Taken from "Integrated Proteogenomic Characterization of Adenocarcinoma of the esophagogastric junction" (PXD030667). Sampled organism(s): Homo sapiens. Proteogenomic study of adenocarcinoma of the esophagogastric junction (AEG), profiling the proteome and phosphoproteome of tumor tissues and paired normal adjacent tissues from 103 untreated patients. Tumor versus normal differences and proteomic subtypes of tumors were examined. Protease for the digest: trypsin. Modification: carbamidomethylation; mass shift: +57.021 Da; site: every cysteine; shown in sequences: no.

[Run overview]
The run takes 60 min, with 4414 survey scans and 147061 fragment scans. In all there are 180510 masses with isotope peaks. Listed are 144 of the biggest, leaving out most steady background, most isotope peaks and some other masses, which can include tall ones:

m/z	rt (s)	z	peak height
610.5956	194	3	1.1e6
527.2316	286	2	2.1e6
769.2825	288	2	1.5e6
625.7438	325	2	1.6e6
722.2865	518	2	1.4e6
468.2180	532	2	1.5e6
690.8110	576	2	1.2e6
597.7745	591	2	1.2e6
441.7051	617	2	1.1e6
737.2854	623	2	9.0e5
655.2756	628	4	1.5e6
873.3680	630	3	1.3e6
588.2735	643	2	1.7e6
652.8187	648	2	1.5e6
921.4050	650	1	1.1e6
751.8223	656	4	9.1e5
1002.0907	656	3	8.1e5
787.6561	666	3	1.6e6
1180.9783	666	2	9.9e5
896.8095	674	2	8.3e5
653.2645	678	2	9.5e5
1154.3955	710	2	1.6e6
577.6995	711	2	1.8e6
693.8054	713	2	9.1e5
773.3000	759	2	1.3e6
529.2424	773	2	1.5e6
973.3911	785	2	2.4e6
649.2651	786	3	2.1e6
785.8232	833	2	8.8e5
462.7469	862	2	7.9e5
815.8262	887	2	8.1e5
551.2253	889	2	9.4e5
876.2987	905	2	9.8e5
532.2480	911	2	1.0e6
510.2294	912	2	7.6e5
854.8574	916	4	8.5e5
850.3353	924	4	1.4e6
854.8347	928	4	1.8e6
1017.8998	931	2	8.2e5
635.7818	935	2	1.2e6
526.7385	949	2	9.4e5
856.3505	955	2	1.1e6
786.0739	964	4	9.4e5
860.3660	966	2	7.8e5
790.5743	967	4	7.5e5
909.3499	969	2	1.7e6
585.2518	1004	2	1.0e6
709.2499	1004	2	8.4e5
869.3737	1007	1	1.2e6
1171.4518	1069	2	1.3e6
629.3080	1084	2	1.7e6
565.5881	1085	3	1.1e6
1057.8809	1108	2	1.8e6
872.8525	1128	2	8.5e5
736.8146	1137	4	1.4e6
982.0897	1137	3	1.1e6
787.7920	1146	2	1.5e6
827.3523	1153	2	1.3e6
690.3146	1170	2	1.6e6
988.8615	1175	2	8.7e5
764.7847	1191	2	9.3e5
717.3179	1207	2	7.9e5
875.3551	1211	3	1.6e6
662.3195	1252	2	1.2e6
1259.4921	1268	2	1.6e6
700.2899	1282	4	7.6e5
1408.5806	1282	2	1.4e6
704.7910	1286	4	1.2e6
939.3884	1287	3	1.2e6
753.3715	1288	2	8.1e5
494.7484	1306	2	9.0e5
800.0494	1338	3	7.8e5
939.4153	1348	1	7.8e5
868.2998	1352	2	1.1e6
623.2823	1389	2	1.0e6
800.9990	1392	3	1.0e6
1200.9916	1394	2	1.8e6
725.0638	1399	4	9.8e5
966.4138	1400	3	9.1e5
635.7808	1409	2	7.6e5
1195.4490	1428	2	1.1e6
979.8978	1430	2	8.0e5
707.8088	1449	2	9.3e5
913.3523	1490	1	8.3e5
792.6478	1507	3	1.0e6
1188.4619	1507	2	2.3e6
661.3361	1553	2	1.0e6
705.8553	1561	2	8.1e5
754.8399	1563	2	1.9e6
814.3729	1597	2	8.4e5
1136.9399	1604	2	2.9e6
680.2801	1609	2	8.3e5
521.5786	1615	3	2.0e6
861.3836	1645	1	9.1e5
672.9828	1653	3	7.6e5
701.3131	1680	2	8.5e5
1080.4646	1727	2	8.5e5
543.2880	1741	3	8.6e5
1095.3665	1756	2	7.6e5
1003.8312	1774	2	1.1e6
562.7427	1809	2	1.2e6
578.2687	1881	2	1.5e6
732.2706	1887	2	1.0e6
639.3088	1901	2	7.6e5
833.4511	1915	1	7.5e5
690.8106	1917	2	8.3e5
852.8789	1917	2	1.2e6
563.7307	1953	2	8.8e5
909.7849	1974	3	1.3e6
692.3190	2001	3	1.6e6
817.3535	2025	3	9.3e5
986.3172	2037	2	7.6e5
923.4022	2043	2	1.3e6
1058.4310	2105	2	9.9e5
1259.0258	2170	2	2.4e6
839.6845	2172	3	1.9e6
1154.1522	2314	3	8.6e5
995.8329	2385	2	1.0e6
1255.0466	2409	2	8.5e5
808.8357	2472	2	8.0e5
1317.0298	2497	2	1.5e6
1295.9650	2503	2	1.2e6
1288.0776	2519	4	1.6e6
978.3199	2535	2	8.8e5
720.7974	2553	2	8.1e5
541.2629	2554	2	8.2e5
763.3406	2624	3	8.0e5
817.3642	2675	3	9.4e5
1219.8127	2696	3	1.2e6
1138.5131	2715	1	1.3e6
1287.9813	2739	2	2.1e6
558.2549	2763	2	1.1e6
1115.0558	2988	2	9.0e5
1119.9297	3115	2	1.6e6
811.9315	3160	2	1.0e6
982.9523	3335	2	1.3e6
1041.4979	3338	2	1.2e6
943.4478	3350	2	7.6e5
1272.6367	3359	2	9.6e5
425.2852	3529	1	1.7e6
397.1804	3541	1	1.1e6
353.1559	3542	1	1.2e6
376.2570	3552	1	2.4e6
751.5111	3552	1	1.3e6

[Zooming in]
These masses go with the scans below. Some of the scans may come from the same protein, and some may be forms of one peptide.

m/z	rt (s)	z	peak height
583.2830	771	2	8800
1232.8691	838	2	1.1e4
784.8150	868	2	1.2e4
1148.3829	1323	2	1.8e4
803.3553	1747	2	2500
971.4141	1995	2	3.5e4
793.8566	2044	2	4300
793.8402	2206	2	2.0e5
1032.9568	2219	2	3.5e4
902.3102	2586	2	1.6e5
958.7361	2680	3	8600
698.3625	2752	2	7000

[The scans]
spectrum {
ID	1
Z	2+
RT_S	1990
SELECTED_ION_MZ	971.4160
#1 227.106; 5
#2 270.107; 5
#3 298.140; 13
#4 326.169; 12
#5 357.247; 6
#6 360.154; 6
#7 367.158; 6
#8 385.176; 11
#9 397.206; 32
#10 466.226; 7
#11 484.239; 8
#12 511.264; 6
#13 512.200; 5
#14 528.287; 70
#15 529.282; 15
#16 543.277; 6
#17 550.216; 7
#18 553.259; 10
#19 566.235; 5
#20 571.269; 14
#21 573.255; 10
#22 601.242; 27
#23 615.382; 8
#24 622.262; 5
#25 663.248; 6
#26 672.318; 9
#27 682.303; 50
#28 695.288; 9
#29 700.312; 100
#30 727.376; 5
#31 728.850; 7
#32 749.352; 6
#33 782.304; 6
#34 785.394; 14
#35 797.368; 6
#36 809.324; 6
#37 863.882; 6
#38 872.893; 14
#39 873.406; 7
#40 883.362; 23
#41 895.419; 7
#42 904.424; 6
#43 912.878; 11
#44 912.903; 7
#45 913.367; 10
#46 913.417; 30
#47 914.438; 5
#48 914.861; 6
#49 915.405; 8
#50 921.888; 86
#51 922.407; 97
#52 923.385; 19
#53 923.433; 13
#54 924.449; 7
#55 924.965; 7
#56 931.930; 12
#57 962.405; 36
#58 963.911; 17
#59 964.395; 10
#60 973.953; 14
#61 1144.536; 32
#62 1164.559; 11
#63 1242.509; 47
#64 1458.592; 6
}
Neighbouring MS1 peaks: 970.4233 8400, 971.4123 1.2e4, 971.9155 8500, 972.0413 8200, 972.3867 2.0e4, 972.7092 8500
Assignment: VPEASSEPFDTSS(+79.97)PQAGR, probability 0.95
From: Zinc fingers and homeoboxes protein 3 (ZHX3, Q9H4I2)
Fragment matches: 700.312 (b7), 921.888 (y17^2+), 528.287 (y5), 682.303 (b7-H2O), 1242.509 (y11), 962.405 (precursor-H2O^2+), 397.206 (b4), 1144.536 (y11-H3PO4), 601.242 (int PEASSE), 883.362 (y8), 872.893 (y17-H3PO4^2+), 571.269 (b6), 785.394 (y8-H3PO4), 298.140 (int PEA), 326.169 (b3), 912.878 (y17-H2O^2+), 913.367 (y17-NH3^2+), 553.259 (b6-H2O), 695.288 (y6), 672.318 (a7), 484.239 (b5), 466.226 (b5-H2O), 511.264 (y5-NH3), 543.277 (a6), 360.154 (int PFD), 797.368 (b8), 1458.592 (y13)

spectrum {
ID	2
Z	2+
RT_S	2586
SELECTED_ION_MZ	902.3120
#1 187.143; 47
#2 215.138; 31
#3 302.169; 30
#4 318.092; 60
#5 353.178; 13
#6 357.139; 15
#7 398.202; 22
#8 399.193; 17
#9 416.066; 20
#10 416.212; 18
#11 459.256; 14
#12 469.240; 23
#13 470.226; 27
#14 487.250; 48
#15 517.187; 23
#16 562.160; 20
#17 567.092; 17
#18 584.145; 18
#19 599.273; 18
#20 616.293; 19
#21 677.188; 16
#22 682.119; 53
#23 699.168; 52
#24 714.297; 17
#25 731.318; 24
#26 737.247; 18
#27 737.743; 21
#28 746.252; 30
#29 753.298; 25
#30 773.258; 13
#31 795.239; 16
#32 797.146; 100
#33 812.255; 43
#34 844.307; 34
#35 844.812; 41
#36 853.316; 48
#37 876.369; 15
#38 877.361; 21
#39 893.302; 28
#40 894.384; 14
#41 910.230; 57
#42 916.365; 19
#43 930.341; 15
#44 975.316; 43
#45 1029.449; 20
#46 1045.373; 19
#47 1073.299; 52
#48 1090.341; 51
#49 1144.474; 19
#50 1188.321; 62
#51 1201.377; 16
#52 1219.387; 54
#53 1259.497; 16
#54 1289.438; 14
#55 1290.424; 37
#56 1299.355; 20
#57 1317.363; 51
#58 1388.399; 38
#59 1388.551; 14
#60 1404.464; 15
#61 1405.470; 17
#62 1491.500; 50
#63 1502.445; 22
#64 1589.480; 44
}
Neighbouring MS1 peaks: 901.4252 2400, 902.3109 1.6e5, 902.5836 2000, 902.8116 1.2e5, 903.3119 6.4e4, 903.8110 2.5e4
Assignment: unidentified

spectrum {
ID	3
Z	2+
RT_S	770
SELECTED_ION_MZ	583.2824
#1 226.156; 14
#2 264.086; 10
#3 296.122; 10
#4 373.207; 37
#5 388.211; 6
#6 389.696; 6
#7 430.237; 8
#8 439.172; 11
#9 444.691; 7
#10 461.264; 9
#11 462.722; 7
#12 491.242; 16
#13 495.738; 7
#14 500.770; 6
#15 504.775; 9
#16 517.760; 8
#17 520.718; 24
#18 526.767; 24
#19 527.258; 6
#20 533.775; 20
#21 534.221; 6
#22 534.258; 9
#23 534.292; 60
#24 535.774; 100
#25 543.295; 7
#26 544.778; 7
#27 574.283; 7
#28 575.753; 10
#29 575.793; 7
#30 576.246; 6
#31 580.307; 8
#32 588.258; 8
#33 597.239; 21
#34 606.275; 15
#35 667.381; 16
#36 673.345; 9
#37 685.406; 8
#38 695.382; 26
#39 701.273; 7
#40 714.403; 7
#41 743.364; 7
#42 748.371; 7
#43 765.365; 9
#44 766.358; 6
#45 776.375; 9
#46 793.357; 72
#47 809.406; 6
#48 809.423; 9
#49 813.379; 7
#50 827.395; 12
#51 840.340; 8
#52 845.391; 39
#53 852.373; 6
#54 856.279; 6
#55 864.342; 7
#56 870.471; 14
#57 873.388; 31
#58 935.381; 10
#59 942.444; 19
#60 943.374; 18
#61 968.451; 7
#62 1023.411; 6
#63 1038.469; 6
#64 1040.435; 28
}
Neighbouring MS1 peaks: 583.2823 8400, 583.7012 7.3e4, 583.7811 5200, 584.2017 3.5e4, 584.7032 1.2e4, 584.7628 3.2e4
Assignment: SVSRS(+79.97)PVPEK, probability 0.75; else SVS(+79.97)RSPVPEK, probability 0.05; else S(+79.97)VSRSPVPEK, probability 0.05
These differ only in where the modification sits.
From: Serine/arginine-rich splicing factor 5 (SRSF5, Q13243)
Fragment matches, taking the likeliest candidate: 793.357 (b7), 534.292 (precursor-H3PO4^2+), 373.207 (y3), 873.388 (b8-NH3), 695.382 (b7-H3PO4), 597.239 (b5), 765.365 (a7), 430.237 (b4), 574.283 (precursor-H2O^2+)

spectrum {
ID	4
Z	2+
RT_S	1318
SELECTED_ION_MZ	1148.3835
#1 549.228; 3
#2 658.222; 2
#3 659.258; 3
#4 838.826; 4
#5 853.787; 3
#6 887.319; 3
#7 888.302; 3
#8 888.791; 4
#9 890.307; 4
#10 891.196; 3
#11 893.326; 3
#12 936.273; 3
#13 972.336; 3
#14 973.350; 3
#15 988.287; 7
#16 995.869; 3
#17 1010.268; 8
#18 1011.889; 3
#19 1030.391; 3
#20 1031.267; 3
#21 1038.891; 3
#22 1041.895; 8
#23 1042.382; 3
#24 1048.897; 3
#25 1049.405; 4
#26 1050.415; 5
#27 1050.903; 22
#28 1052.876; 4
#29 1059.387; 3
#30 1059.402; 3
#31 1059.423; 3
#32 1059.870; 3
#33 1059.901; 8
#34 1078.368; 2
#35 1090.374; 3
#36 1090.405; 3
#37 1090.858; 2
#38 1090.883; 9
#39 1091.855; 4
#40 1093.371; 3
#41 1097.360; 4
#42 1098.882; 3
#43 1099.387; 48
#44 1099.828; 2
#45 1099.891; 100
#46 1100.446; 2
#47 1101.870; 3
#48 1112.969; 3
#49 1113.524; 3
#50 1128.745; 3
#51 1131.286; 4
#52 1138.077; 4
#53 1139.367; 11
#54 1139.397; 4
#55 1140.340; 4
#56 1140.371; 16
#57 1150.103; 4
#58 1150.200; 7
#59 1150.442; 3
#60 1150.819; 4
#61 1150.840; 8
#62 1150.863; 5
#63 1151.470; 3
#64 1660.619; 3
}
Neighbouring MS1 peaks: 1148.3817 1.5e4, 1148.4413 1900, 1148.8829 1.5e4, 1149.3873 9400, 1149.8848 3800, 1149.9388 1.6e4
Assignment: M(+15.99)DLSCSCATGGS(+79.97)CTCASSCK, probability 0.25; else M(+15.99)DLSCSCATGGSCTCAS(+79.97)SCK, probability 0.05; else M(+15.99)DLSCSCATGGSCTCASS(+79.97)CK, probability 0.05
These differ only in where the modification sits.
From: Putative metallothionein MT1DP (MT1DP, A1L3X4), if the peptide is right
Fragment matches, taking the likeliest candidate: 1099.387 (b10), 1139.367 (precursor-H2O^2+), 1140.340 (y9), 973.350 (y8), 1042.382 (b9)

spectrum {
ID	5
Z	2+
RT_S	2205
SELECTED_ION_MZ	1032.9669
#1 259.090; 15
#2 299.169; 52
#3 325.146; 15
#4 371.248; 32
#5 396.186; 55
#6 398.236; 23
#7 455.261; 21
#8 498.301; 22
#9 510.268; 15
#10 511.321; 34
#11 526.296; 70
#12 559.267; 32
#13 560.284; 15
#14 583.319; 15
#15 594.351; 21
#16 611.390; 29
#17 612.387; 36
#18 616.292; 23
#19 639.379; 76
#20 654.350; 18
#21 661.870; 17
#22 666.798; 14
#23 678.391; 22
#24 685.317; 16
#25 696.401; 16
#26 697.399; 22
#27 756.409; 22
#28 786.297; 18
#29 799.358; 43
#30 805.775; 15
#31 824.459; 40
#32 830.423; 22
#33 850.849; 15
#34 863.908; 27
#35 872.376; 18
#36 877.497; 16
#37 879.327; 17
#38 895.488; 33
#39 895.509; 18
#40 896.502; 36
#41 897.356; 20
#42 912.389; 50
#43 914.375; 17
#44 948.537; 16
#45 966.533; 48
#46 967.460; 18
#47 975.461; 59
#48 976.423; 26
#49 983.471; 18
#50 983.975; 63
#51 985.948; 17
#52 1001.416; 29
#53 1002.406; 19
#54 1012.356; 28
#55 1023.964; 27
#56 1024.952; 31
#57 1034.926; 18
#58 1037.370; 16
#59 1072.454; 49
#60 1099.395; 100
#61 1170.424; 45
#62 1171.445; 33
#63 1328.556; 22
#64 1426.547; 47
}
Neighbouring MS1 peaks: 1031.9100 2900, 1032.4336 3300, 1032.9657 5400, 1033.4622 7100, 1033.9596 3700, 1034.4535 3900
Assignment: LQGVGALGQAASDNS(+79.97)GPEDAK, probability 0.99
From: BOS complex subunit NOMO2 (NOMO2, Q5JPE7) (or a close relative)
Fragment matches: 1099.395 (y10), 639.379 (b7), 526.296 (b6), 983.975 (precursor-H3PO4^2+), 299.169 (b3), 912.389 (y19^2+), 1072.454 (y11-H3PO4), 966.533 (b11), 1426.547 (y14), 1170.424 (y11), 799.358 (y8-H3PO4), 824.459 (b9), 559.267 (y5), 1001.416 (y10-H3PO4), 1012.356 (y9), 1023.964 (precursor-H2O^2+), 976.423 (y20^2+), 398.236 (b4), 616.292 (y6), 678.391 (b8-H2O), 498.301 (a6), 1328.556 (y14-H3PO4), 455.261 (b5), 879.327 (y8-H2O), 914.375 (y9-H3PO4), 685.317 (y7-H3PO4), 877.497 (b10-H2O), 696.401 (b8)

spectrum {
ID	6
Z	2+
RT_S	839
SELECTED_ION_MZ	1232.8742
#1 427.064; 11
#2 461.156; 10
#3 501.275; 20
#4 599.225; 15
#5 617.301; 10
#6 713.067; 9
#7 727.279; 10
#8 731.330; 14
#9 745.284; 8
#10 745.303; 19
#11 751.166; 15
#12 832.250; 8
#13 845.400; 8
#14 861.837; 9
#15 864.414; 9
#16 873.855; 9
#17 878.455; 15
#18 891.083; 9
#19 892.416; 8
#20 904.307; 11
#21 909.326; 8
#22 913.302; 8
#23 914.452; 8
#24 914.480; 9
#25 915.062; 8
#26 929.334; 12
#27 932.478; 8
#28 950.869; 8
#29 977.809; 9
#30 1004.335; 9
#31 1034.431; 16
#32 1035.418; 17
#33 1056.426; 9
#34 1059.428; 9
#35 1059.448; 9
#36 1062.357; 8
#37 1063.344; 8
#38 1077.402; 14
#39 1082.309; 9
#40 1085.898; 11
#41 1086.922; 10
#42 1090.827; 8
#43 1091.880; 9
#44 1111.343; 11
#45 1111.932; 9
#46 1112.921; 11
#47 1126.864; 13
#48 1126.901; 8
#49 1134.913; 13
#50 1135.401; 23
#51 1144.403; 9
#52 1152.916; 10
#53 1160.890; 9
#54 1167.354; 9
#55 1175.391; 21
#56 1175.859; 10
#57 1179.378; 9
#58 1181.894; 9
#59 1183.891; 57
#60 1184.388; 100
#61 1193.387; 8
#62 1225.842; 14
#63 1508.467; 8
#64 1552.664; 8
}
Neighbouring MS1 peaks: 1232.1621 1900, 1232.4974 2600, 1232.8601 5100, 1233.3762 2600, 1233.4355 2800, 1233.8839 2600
Assignment: DEDEKQDS(+79.97)DS(+79.97)ES(+79.97)EDDGPTAR, probability 0.80
From: Protein SDA1 homolog (SDAD1, Q9NVU7), if the peptide is right
Fragment matches: 1184.388 (precursor-H3PO4^2+ isotope), 1183.891 (precursor-H3PO4^2+), 1175.391 (y19^2+), 501.275 (y5), 745.303 (b6), 599.225 (b5-H2O), 731.330 (y7), 929.334 (b8-H3PO4), 727.279 (b6-H2O), 1004.335 (y17-H3PO4^2+)

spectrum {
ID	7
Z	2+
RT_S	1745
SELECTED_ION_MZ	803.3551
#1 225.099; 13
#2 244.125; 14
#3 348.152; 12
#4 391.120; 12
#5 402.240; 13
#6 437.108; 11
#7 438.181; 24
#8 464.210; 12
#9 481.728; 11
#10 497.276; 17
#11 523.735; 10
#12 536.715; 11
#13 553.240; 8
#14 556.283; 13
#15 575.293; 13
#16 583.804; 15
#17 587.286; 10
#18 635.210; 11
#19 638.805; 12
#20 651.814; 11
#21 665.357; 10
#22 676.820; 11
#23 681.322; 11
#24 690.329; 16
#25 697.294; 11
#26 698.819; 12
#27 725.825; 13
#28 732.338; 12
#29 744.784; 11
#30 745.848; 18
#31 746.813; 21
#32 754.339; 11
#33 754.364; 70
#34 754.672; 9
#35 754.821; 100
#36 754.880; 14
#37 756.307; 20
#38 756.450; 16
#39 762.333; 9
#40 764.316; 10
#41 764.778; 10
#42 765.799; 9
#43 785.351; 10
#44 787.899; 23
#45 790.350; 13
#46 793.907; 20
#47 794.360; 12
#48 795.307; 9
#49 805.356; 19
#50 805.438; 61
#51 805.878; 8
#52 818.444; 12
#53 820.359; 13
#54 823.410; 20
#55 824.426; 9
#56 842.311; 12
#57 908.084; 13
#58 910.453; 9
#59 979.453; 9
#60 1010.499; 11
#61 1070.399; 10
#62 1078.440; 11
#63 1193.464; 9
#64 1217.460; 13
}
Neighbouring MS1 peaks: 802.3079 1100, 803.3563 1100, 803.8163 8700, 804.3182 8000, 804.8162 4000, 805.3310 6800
Assignment: VGKEDS(+79.97)SSAEFLEK, probability 0.75; else VGKEDSS(+79.97)SAEFLEK, probability 0.10
These differ only in where the modification sits.
From: Sorting nexin-1 (SNX1, Q13596)
Fragment matches, taking the likeliest candidate: 754.364 (precursor-H3PO4^2+), 823.410 (y7), 1217.460 (b11), 794.360 (precursor-H2O^2+), 681.322 (b13-H3PO4^2+), 665.357 (y5), 1070.399 (b10), 910.453 (y8)

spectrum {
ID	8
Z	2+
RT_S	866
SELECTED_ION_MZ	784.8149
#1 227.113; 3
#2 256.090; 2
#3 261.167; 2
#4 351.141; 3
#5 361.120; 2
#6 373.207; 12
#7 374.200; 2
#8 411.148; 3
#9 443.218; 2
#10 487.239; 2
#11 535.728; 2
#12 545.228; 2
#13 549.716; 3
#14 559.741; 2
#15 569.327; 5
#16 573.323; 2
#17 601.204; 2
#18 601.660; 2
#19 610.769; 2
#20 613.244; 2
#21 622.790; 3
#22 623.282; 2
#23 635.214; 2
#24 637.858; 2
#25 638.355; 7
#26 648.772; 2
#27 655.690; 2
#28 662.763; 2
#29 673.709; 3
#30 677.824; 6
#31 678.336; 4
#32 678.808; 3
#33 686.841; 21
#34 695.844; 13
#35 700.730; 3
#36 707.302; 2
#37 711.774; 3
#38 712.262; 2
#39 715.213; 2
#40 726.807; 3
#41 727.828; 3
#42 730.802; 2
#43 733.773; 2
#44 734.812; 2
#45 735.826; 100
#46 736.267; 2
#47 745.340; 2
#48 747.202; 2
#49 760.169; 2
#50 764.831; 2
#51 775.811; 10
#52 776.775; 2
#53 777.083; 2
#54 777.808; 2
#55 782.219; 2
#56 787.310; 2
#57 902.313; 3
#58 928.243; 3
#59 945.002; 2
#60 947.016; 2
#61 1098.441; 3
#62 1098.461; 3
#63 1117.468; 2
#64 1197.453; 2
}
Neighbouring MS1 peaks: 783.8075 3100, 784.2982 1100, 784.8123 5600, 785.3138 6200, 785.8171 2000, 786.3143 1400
Assignment: S(+79.97)RS(+79.97)VSRS(+79.97)PVPEK, probability 0.20; else SRS(+79.97)VS(+79.97)RS(+79.97)PVPEK, probability 0.15; else S(+79.97)RSVS(+79.97)RS(+79.97)PVPEK, probability 0.15
These differ only in where the modification sits.
From: Serine/arginine-rich splicing factor 5 (SRSF5, Q13243), if the peptide is right
Fragment matches, taking the likeliest candidate: 735.826 (precursor-H3PO4^2+), 373.207 (y3), 775.811 (precursor-H2O^2+), 638.355 (y6-H3PO4), 569.327 (y5), 902.313 (b7-H3PO4), 1098.441 (b9-H3PO4), 711.774 (b11^2+), 662.763 (b11-H3PO4^2+)

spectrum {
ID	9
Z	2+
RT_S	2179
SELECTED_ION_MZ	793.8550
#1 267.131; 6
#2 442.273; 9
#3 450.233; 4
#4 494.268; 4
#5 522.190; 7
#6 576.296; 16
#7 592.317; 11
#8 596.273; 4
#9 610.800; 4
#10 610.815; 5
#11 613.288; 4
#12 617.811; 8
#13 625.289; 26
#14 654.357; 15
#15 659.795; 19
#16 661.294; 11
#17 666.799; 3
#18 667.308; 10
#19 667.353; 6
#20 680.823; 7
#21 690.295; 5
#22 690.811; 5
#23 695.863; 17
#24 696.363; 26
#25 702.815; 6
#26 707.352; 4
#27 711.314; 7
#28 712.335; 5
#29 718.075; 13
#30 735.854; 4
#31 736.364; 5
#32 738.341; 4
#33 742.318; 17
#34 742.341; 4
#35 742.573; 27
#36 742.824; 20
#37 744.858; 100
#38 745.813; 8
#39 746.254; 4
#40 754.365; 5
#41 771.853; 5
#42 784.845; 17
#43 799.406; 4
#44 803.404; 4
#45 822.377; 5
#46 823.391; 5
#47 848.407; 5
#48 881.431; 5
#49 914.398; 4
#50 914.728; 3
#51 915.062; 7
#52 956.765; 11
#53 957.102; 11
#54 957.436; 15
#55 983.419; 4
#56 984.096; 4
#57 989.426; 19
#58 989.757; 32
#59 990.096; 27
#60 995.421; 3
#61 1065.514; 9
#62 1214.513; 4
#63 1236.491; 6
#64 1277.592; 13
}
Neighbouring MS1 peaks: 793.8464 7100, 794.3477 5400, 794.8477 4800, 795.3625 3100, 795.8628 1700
Assignment: KT(+79.97)PDSRPSLEETF, probability 0.85
From: Cell division cycle protein 16 homolog (CDC16, Q13042)
Fragment matches: 744.858 (precursor-H3PO4^2+), 784.845 (precursor-H2O^2+), 1277.592 (y11), 1065.514 (y9), 522.190 (b4), 680.823 (y12-H3PO4^2+), 711.314 (b12^2+), 667.353 (b6-H3PO4), 267.131 (y2), 822.377 (y7), 596.273 (b10^2+)

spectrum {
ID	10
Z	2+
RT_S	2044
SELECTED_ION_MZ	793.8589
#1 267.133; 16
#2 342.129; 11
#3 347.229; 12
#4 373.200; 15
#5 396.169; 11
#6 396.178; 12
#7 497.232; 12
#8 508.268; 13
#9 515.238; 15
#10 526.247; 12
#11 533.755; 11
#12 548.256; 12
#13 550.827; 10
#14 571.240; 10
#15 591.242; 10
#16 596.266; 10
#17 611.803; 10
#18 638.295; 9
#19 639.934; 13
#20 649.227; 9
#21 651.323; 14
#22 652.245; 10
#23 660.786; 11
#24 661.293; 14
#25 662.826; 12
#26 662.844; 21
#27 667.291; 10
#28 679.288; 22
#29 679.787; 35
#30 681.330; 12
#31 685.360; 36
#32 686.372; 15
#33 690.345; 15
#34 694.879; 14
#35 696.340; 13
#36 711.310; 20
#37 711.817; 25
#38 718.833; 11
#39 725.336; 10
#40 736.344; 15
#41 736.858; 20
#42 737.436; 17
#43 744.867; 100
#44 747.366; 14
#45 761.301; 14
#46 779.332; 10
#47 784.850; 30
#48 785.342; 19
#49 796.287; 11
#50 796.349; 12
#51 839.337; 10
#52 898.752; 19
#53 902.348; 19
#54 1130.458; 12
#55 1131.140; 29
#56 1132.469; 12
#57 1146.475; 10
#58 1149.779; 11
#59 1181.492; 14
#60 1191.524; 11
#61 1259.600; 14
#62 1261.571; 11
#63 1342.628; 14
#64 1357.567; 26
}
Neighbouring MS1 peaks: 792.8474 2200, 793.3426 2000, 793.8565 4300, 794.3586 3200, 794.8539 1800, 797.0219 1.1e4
Same precursor as scan 9, but 2 min earlier. A modification may sit on another residue here, which would move the fragments between the two sites. The peaks in common include that scan's b10^2+, b12^2+ and y2.
Assignment: KTPDSRPS(+79.97)LEETF, probability 0.95
From: Cell division cycle protein 16 homolog (CDC16, Q13042)
Fragment matches: 744.867 (precursor-H3PO4^2+), 685.360 (b6), 679.787 (y11^2+ isotope), 784.850 (precursor-H2O^2+), 1357.567 (y11), 711.817 (b12^2+ isotope), 679.288 (y11^2+), 711.310 (b12^2+), 902.348 (y7), 785.342 (precursor-NH3^2+), 267.133 (y2), 661.293 (b11^2+ isotope), 1259.600 (y11-H3PO4), 396.178 (y3), 660.786 (b11^2+), 1191.524 (b10), 596.266 (b10^2+), 611.803 (b11-H3PO4^2+), 638.295 (y5)

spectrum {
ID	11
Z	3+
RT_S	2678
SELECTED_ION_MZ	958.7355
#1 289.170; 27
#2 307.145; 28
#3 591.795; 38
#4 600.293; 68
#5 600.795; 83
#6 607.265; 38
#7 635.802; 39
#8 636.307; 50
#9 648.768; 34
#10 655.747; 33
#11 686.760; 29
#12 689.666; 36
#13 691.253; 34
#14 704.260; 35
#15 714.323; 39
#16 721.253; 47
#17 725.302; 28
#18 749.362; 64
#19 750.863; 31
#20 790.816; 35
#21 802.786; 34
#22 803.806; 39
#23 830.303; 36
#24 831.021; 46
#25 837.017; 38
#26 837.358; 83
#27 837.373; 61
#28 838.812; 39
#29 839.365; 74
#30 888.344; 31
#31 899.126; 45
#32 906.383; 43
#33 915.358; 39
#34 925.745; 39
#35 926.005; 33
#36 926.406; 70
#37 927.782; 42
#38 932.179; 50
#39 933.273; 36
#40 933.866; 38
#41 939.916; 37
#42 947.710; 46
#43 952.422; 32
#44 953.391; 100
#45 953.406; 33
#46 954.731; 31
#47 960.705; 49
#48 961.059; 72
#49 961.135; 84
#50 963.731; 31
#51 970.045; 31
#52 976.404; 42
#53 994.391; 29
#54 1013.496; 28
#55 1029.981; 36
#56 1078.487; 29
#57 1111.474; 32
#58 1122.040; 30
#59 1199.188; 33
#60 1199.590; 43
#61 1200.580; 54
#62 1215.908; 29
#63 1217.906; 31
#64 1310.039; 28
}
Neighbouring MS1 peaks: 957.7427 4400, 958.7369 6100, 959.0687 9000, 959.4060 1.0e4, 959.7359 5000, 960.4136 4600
Assignment: SYDPPCPGHWT(+79.97)PEAPGSGTTCPGLPR, probability 0.30; else SY(+79.97)DPPCPGHWTPEAPGSGTTCPGLPR, probability 0.15; else S(+79.97)YDPPCPGHWTPEAPGSGTTCPGLPR, probability 0.15
These differ only in where the modification sits.
From: Nucleolar protein 3 (NOL3, O60936), if the peptide is right
Fragment matches, taking the likeliest candidate: 600.795 (y12^2+ isotope), 839.365 (y16^2+), 600.293 (y12^2+), 636.307 (y13^2+ isotope), 1199.590 (y12), 635.802 (y13^2+), 915.358 (b16^2+), 802.786 (b13^2+)

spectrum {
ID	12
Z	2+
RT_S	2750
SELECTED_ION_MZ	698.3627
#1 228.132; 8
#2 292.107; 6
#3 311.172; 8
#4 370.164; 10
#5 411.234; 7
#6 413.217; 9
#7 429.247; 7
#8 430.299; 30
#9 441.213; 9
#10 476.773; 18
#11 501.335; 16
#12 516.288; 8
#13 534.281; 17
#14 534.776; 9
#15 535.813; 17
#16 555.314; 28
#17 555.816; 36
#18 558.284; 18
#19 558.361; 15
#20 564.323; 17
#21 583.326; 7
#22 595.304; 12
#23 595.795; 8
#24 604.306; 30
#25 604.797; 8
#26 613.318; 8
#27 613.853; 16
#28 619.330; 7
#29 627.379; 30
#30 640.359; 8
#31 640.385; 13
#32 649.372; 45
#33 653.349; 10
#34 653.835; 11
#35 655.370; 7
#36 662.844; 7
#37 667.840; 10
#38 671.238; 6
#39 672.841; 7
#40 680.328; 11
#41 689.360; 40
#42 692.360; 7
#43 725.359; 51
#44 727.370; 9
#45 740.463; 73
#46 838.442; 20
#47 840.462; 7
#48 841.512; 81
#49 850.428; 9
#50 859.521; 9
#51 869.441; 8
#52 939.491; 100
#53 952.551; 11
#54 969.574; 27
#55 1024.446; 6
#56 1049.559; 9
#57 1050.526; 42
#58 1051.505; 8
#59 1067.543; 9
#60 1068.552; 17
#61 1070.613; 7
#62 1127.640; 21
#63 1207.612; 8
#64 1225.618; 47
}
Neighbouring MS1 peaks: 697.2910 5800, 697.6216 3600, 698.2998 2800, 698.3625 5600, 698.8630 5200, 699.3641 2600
Assignment: AVGTQTLS(+79.97)GAGLLK, probability 0.99
From: Sorting nexin-1 (SNX1, Q13596)
Fragment matches: 939.491 (y9), 841.512 (y9-H3PO4), 740.463 (y8-H3PO4), 725.359 (y7), 1225.618 (y12), 649.372 (precursor-H3PO4^2+), 1050.526 (y10-NH3), 689.360 (precursor-H2O^2+), 604.306 (y12-H2O^2+), 627.379 (y7-H3PO4), 430.299 (y4), 969.574 (y10-H3PO4), 1127.640 (y12-H3PO4), 838.442 (y8), 558.284 (b6), 534.281 (y10^2+), 535.813 (y11-H3PO4^2+), 564.323 (y12-H3PO4^2+), 613.853 (y13-H3PO4^2+), 501.335 (y5), 558.361 (y6), 653.835 (y13-H2O^2+), 653.349 (b7-H2O), 1049.559 (y10-H2O), 1067.543 (y10), 1207.612 (y12-H2O), 228.132 (b3), 604.797 (y12-NH3^2+), 613.318 (y12^2+), 311.172 (b4-H2O), 662.844 (y13^2+), 1070.613 (y11-H3PO4)

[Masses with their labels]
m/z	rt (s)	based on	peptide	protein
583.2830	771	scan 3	SVSRS(+79.97)PVPEK (site uncertain)	SRSF5
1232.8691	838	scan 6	DEDEKQDS(+79.97)DS(+79.97)ES(+79.97)EDDGPTAR (uncertain)	SDAD1, if the peptide is right
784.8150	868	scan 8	S(+79.97)RS(+79.97)VSRS(+79.97)PVPEK (only a guess)	SRSF5, if the peptide is right
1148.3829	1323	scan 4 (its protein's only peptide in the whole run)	M(+15.99)DLSCSCATGGS(+79.97)CTCASSCK (only a guess)	MT1DP, if the peptide is right (rests on one peptide)
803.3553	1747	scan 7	VGKEDS(+79.97)SSAEFLEK (site uncertain)	SNX1
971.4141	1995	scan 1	VPEASSEPFDTSS(+79.97)PQAGR	ZHX3
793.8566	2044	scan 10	KTPDSRPS(+79.97)LEETF	CDC16
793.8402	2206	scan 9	KT(+79.97)PDSRPSLEETF	CDC16
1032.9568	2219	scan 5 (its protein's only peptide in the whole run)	LQGVGALGQAASDNS(+79.97)GPEDAK	NOMO2 (or a close relative) (rests on one peptide)
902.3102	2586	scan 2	no label	-
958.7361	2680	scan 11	SYDPPCPGHWT(+79.97)PEAPGSGTTCPGLPR (only a guess)	NOL3, if the peptide is right
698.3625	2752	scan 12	AVGTQTLS(+79.97)GAGLLK	SNX1

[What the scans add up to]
- Scans 7 and 12: 2 peptides of Sorting nexin-1 (SNX1, Q13596). These scans cover residues 224-237 and 273-286 of its 522 residues.